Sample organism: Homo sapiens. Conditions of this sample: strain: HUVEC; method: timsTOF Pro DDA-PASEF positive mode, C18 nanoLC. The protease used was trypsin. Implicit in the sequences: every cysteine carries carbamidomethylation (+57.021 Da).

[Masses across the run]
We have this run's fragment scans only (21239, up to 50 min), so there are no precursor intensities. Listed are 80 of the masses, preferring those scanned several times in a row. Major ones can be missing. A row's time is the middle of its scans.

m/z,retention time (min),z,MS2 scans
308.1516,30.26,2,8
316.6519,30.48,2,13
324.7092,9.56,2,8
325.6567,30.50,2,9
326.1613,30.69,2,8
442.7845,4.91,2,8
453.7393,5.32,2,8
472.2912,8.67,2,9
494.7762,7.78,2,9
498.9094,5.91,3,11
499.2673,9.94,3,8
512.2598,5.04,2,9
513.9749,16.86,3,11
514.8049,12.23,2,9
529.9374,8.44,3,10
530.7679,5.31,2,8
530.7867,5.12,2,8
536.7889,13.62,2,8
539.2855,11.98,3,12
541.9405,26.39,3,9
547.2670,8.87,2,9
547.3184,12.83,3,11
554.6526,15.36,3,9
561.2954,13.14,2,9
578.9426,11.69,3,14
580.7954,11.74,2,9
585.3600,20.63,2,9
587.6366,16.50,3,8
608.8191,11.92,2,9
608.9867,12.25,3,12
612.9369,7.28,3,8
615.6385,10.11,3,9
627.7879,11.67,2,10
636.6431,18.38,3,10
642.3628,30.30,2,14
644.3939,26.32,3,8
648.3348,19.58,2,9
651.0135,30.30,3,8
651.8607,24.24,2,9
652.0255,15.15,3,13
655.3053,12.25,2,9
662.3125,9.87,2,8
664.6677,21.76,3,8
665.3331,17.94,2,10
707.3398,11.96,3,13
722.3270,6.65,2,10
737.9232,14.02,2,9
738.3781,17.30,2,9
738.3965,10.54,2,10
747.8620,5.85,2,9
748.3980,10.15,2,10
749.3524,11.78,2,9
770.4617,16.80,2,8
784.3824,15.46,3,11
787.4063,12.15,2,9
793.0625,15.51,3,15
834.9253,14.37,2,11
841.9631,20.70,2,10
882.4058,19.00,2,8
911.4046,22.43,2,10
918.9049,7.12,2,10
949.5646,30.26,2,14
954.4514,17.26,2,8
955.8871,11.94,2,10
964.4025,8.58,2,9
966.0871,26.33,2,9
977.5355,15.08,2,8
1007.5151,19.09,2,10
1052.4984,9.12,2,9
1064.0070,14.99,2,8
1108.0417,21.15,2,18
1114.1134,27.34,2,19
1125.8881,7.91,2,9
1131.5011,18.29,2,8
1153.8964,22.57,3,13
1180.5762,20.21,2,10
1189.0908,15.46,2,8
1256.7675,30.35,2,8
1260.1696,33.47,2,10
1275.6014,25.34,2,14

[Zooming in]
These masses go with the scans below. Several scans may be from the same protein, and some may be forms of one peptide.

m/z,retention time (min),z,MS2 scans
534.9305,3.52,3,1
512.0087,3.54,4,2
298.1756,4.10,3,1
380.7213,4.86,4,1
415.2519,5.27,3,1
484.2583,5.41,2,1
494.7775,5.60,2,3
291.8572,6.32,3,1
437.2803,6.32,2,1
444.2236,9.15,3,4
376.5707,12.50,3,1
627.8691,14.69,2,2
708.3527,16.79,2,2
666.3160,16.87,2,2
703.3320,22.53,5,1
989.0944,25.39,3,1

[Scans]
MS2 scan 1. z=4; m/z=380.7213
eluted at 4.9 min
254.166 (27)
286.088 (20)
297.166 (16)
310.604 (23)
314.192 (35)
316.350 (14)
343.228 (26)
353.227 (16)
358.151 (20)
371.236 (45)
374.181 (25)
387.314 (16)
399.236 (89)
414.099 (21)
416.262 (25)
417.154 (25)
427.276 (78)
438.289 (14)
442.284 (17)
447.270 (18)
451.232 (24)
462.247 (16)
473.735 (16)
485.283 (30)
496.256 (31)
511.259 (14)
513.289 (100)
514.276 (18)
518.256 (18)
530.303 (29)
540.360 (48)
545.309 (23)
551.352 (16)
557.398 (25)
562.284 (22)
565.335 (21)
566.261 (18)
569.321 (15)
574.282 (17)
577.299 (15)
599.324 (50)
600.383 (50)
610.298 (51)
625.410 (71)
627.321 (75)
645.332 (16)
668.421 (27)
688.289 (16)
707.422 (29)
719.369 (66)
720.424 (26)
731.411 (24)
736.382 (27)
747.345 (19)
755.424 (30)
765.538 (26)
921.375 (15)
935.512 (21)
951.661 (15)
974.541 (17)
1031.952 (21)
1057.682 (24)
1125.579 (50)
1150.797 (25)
Annotated peaks:
557.398 y4
343.228 y5^2
447.270 y7^2
399.236 b3
627.321 b5
314.192 y2-NH3
427.276 y3-NH3
540.360 y4-NH3
668.421 y5-NH3
496.256 b4-NH3
610.298 b5-NH3
747.345 b6-NH3
374.181 b6-NH3^2
473.735 b8-NH3^2
371.236 a3
599.324 a5
Best hit: RLENNHAQLLRR
Match confidence: highly likely, 90%

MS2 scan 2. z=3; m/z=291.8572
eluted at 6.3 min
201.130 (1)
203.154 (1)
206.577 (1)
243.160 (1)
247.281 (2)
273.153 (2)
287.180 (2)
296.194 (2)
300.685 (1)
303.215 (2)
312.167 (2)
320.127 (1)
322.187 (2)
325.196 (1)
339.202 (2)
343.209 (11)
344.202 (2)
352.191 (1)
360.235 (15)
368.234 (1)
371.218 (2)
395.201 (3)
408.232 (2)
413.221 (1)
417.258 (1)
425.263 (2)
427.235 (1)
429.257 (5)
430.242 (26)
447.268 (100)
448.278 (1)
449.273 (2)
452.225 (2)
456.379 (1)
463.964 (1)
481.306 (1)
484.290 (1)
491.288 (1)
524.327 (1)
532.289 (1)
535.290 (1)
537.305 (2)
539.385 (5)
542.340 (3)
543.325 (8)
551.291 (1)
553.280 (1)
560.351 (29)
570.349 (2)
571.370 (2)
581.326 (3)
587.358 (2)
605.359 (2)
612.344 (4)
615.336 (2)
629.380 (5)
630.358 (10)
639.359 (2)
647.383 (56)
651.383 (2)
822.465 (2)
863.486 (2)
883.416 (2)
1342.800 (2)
Annotated peaks:
303.215 y2
360.235 y3
447.268 y4
560.351 y5
647.383 y6
343.209 y3-NH3
429.257 y4-H2O
430.242 y4-NH3
542.340 y5-H2O
543.325 y5-NH3
630.358 y6-NH3
296.194 b3-H2O
273.153 internal SGK
Best hit: LLSISGKR
Match confidence: almost certain, 99%

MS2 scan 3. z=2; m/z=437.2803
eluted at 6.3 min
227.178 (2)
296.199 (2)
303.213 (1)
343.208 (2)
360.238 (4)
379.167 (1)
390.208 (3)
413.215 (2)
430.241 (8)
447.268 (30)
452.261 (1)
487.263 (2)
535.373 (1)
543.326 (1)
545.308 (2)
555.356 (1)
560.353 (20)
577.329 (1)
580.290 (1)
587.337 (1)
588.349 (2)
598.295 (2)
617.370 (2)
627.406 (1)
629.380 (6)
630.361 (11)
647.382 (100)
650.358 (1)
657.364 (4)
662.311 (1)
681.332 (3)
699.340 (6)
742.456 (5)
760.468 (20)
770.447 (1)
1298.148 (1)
Same neutral mass as scan 2, at another charge and at about the same time. Shared peaks include scan 2's y2, y3, y4, y5 and y6.
Annotated peaks:
303.213 y2
360.238 y3
447.268 y4
560.353 y5
647.382 y6
760.468 y7
227.178 b2
343.208 y3-NH3
430.241 y4-NH3
543.326 y5-NH3
629.380 y6-H2O
630.361 y6-NH3
742.456 y7-H2O
296.199 b3-H2O
Best hit: LLSISGKR
Match confidence: almost certain, 99%

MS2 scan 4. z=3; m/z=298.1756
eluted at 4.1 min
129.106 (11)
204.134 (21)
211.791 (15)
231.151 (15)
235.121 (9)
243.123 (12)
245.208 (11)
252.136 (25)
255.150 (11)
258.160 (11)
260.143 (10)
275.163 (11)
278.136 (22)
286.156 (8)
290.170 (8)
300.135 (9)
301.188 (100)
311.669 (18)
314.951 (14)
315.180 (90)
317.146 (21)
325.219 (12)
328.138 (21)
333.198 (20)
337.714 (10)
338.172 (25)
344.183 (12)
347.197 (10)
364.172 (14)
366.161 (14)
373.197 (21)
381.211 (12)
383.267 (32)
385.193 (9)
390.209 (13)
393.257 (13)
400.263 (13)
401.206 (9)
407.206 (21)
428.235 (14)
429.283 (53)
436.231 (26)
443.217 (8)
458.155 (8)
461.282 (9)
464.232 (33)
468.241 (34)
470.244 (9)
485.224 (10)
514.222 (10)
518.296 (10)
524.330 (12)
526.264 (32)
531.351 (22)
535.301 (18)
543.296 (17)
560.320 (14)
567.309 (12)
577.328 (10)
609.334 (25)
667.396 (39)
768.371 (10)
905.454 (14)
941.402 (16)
Annotated peaks:
204.134 y2
301.188 y3
429.283 y4
560.320 y5
333.198 b3
464.232 b4
543.296 y5-NH3
315.180 b3-H2O
Best hit: GKFMKPGK
Match confidence: highly likely, 95%

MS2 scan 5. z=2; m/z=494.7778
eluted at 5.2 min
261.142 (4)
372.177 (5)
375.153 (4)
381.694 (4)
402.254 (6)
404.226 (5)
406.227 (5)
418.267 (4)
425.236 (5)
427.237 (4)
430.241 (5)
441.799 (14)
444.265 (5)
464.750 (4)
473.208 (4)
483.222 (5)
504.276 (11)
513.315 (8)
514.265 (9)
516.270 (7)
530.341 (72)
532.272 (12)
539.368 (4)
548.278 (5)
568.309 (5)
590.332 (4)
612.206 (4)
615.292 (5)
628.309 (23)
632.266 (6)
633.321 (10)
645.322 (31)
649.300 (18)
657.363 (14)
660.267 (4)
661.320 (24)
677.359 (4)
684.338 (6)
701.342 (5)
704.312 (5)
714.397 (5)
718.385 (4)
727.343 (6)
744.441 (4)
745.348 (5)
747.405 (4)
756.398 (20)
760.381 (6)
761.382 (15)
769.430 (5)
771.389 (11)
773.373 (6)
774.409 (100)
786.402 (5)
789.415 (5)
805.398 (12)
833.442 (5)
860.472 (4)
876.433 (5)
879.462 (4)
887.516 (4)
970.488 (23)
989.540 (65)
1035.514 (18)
Annotated peaks:
677.359 y7
774.409 y8
887.516 y9
514.265 b5
756.398 y8-H2O
Best hit: TLPAMLGTGK
Match confidence: highly likely, 90%

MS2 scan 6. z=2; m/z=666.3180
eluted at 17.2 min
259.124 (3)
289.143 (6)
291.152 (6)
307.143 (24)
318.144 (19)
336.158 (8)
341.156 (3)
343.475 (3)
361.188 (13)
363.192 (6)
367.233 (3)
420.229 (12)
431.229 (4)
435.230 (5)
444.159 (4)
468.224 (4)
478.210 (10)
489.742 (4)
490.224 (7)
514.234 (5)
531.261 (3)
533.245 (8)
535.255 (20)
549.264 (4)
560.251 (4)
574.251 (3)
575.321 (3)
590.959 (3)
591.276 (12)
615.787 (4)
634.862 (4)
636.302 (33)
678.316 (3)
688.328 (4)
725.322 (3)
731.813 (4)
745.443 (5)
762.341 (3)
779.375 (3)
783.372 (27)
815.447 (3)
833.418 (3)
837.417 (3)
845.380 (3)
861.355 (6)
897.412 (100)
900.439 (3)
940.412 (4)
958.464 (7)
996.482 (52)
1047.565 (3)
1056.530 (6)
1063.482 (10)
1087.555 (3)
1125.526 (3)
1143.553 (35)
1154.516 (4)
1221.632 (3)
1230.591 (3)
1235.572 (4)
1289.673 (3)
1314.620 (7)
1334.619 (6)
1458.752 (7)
Annotated peaks:
307.143 y2
420.229 y3
535.255 y4
636.302 y5
783.372 y6
897.412 y7
996.482 y8
1143.553 y9
1230.591 y10
615.787 y10^2
336.158 b3
435.230 b4
549.264 b5
489.742 y8-H2O^2
490.224 y8-NH3^2
1125.526 y9-H2O
318.144 b3-H2O
531.261 b5-H2O
678.316 b6-H2O
779.375 b7-H2O
361.188 internal FVN
Best hit: TSFVNFTDICK
Match confidence: almost certain, 99%

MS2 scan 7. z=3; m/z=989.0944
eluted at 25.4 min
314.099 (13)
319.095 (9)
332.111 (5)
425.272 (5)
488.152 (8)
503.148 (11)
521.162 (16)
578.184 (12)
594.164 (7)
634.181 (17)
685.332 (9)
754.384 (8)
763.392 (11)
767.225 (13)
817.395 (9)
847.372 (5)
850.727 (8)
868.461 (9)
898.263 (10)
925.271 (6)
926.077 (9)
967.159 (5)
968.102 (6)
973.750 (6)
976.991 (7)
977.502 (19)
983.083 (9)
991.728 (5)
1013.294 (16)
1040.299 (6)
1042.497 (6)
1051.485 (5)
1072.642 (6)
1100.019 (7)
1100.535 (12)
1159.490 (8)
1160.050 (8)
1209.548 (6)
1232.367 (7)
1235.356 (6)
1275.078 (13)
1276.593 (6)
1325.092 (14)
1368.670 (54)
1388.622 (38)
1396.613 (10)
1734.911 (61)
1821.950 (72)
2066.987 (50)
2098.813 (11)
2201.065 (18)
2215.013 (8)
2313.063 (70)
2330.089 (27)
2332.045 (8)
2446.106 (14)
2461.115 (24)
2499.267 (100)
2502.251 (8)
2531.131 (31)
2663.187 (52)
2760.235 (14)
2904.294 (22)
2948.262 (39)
Annotated peaks:
1368.670 y11
1734.911 y14
1821.950 y15
976.991 y16^2
1100.019 y18^2
1388.622 y23^2
926.077 y23^3
319.095 b2
521.162 b4
767.225 b6
898.263 b7
1013.294 b8
754.384 y12-NH3^2
503.148 b4-H2O
634.181 b5-H2O
983.083 parent-H2O^3
314.099 internal EDS-H2O
332.111 internal EDS
Best hit: (ac)-M(ox)EDSMDMDMSPLRPQNYLFGCELK
Match confidence: highly likely, 90%

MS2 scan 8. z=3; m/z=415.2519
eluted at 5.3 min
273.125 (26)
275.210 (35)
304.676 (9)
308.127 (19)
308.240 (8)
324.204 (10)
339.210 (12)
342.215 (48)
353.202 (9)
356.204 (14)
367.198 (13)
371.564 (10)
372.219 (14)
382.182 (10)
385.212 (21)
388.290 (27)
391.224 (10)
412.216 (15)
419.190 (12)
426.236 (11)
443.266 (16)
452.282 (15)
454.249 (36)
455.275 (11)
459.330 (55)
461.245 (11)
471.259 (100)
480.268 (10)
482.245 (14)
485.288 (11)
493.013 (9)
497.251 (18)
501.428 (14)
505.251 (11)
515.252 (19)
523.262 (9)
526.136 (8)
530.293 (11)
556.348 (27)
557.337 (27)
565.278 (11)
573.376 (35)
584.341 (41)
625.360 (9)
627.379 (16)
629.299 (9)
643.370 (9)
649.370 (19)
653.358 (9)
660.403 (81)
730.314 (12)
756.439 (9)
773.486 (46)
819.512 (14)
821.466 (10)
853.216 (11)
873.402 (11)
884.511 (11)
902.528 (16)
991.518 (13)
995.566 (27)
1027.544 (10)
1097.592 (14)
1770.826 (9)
Annotated peaks:
275.210 y2
388.290 y3
459.330 y4
573.376 y5
660.403 y6
773.486 y7
902.528 y8
342.215 b3
471.259 b4
584.341 b5
556.348 y5-NH3
643.370 y6-NH3
884.511 y8-H2O
324.204 b3-H2O
653.358 b6-H2O
Best hit: NKVEISNAIKK
Match confidence: almost certain, 99%

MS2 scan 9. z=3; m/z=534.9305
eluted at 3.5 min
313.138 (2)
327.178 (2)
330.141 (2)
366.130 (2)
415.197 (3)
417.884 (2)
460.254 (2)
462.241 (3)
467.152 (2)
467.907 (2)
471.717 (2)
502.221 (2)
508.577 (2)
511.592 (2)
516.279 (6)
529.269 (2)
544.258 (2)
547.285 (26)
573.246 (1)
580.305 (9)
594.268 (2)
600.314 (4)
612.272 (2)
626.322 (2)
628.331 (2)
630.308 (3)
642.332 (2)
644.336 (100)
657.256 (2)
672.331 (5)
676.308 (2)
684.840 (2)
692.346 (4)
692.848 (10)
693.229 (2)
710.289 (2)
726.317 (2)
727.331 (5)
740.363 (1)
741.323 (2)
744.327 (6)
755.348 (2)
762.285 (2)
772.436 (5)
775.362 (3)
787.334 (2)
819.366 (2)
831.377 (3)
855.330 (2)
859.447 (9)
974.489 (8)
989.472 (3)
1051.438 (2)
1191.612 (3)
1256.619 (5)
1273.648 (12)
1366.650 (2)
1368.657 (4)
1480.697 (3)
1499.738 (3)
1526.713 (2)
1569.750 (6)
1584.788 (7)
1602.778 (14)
Annotated peaks:
460.254 y4
547.285 y5
644.336 y6
772.436 y7
974.489 y9
580.305 y11^2
1273.648 y12
467.907 y13^3
330.141 b3
744.327 b7
529.269 y5-H2O
626.322 y6-H2O
1256.619 y12-NH3
628.331 y12-H2O^2
692.346 y13-H2O^2
692.848 y13-NH3^2
612.272 b6-NH3
726.317 b7-H2O
471.717 b9-NH3^2
1602.778 parent
Best hit: SNQNGKDSKPSSTPR
Match confidence: almost certain, 99%

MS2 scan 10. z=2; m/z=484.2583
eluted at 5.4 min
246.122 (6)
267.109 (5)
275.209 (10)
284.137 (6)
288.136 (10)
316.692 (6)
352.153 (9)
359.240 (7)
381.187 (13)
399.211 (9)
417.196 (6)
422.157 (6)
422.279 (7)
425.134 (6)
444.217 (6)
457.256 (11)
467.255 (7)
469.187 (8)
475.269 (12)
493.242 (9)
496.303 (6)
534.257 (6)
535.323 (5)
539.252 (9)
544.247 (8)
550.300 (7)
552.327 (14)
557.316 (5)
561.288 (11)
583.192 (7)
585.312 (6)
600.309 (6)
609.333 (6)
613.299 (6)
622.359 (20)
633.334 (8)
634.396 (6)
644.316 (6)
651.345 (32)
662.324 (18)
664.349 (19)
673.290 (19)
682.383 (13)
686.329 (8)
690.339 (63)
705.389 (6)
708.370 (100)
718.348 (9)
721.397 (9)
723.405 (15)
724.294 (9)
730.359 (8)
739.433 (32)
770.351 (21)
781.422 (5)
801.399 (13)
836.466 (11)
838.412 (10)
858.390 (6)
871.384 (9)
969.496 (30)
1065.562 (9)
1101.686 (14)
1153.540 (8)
Annotated peaks:
550.300 y4
651.345 y5
708.370 y6
836.466 y7
664.349 b6
633.334 y5-H2O
Best hit: MKGTFVER
Match confidence: almost certain, 99%

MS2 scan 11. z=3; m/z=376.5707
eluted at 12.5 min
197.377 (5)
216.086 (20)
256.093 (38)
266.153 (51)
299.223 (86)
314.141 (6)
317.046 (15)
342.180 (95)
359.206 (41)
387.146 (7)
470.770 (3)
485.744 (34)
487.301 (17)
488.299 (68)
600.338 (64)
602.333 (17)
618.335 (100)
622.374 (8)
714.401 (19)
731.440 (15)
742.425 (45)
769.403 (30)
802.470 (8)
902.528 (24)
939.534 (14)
Annotated peaks:
359.206 y3
487.301 y4
618.335 y5
802.470 y7
342.180 y3-NH3
600.338 y5-H2O
714.401 y6-NH3
Best hit: LIVALMKPSR
Match confidence: highly likely, 90%

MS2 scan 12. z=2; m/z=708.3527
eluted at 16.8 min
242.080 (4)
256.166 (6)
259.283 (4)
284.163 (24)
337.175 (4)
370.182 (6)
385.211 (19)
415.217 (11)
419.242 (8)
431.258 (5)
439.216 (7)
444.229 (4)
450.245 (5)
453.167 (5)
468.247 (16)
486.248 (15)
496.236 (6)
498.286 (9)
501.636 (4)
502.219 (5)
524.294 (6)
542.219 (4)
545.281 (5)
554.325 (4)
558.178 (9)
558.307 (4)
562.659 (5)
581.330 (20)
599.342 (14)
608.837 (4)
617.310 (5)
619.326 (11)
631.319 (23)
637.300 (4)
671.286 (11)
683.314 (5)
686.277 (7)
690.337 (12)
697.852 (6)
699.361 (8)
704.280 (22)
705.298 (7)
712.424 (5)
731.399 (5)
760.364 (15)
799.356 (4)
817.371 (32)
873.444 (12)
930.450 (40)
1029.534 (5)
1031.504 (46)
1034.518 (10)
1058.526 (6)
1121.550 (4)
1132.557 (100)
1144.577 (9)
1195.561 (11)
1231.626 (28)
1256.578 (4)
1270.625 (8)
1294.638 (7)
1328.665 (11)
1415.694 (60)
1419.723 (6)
Annotated peaks:
415.217 y3
704.280 y5
817.371 y6
930.450 y7
1031.504 y8
1231.626 y10
1328.665 y11
284.163 b3
385.211 b4
486.248 b5
599.342 b6
712.424 b7
1132.557 b10
686.277 y5-H2O
799.356 y6-H2O
468.247 b5-H2O
581.330 b6-H2O
256.166 a3
699.361 parent-H2O^2
558.178 internal ECMH
Best hit: SPVTTLLECMHK
Match confidence: almost certain, 99%

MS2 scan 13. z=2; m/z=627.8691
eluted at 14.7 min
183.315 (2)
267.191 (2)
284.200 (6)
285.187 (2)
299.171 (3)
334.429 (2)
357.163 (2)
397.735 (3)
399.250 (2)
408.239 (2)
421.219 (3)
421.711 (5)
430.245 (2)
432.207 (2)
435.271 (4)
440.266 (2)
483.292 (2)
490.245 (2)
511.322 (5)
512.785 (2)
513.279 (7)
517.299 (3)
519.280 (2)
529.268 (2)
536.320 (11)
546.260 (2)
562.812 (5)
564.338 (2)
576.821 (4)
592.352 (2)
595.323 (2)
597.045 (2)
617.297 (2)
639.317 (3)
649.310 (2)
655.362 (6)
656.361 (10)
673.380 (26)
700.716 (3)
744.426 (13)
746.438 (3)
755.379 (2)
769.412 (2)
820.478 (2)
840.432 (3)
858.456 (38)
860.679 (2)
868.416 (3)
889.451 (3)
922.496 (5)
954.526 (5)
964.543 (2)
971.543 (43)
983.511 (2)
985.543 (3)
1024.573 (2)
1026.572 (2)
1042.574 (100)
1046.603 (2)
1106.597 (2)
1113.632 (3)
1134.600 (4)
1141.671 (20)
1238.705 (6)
Annotated peaks:
435.271 y3
536.320 y4
673.380 y5
744.426 y6
858.456 y7
971.543 y8
1042.574 y9
284.200 b3
511.322 b5
820.478 b8
655.362 y5-H2O
656.361 y5-NH3
840.432 y7-H2O
421.219 y7-NH3^2
954.526 y8-NH3
1024.573 y9-H2O
512.785 y9-H2O^2
513.279 y9-NH3^2
562.812 y10-NH3^2
299.171 internal ALN
Best hit: IVALNAHTFLR
Match confidence: almost certain, 99%

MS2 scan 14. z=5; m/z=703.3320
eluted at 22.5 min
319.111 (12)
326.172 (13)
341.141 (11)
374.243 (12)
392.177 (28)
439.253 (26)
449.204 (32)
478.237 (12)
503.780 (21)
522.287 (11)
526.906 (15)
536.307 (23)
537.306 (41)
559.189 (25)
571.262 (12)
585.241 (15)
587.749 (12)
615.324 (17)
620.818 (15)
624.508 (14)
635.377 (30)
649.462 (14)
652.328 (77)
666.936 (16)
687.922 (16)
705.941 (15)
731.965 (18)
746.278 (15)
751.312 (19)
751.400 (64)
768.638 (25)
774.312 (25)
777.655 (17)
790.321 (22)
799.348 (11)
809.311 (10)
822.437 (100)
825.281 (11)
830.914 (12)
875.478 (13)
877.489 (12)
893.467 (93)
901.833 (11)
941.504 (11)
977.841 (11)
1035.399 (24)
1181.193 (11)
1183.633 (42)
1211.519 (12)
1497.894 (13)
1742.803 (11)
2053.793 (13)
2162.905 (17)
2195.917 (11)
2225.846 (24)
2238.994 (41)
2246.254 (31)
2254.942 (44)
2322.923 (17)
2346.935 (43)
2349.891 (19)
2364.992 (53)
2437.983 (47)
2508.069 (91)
Annotated peaks: nothing assigned
Best hit: not identified

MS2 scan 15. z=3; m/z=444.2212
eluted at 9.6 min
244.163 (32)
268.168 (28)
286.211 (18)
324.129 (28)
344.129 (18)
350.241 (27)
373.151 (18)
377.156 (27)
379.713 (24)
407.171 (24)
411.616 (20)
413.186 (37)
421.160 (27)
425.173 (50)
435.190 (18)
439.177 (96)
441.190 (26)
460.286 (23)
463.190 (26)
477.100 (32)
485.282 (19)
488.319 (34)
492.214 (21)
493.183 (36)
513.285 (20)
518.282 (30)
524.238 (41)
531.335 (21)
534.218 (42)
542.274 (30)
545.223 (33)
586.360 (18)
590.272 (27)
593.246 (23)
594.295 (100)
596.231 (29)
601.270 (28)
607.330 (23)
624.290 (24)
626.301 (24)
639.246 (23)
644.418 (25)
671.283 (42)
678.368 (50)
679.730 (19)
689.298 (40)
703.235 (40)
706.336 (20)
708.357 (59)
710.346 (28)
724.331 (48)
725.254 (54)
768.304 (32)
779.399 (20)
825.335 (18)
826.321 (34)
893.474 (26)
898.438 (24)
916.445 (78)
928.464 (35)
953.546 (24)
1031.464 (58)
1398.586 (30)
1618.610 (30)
Annotated peaks:
708.357 y6
779.399 y7
916.445 y8
1031.464 y9
724.331 b6
590.272 y5-NH3
898.438 y8-H2O
706.336 b6-H2O
534.218 b9-H2O^2
Best hit: LWDHATMTEVK
Match confidence: highly likely, 90%

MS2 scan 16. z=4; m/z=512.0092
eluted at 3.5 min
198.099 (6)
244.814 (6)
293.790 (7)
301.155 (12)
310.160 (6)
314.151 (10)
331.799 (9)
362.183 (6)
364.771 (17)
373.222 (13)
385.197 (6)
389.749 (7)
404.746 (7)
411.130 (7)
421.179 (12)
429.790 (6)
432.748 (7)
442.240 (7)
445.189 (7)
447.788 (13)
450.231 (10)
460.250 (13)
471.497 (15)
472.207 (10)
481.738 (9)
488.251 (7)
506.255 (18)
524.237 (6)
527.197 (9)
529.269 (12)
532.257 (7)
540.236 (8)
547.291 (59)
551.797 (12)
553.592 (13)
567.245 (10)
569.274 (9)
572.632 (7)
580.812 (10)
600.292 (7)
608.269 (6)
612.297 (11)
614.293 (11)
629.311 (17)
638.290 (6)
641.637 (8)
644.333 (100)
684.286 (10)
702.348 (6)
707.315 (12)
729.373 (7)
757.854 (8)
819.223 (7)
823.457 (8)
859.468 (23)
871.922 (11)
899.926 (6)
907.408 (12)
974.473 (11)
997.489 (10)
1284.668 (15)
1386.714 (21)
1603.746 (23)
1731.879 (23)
Annotated peaks:
373.222 y3
460.250 y4
547.291 y5
644.333 y6
859.468 y8
974.473 y9
551.797 y10^2
314.151 b3
442.240 b4
529.269 b5
Best hit: NAQKSNQNGKDSKPSSTPR selected as M+1
Match confidence: about even, 40%
Lower-ranked matches: NAQKSNQN(deam)GKDSKPSSTPR (less likely, 35%); NAQKSN(deam)QNGKDSKPSSTPR (less likely, 5%); none of these (less likely, 20%)

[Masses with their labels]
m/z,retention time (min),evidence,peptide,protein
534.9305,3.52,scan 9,SNQNGKDSKPSSTPR,NPM1
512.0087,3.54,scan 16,NAQKSNQNGKDSKPSSTPR selected as M+1 (modification uncertain),NPM1
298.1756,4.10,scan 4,GKFMKPGK,RPL27
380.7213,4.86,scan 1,RLENNHAQLLRR,CAVIN2
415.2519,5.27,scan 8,NKVEISNAIKK,SP100
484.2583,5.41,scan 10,MKGTFVER,SNRPA
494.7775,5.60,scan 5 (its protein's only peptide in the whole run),TLPAMLGTGK,BTLA (rests on one peptide)
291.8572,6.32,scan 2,LLSISGKR,NPM1
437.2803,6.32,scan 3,LLSISGKR,NPM1
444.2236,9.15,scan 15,LWDHATMTEVK,STRAP
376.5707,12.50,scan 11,LIVALMKPSR,ANXA5
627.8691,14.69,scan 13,IVALNAHTFLR,FBL (or a close relative)
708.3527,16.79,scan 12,SPVTTLLECMHK,ADAR
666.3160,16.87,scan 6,TSFVNFTDICK,EIF2S2
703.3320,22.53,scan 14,not assigned,-
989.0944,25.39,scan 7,(ac)-M(ox)EDSMDMDMSPLRPQNYLFGCELK,NPM1

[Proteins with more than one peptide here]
- Scans 2, 3, 7, 9 and 16: 4 peptides of Nucleophosmin (NPM1, P06748). These scans cover residues 1-24, 135-142 and 203-221 of its 294 residues.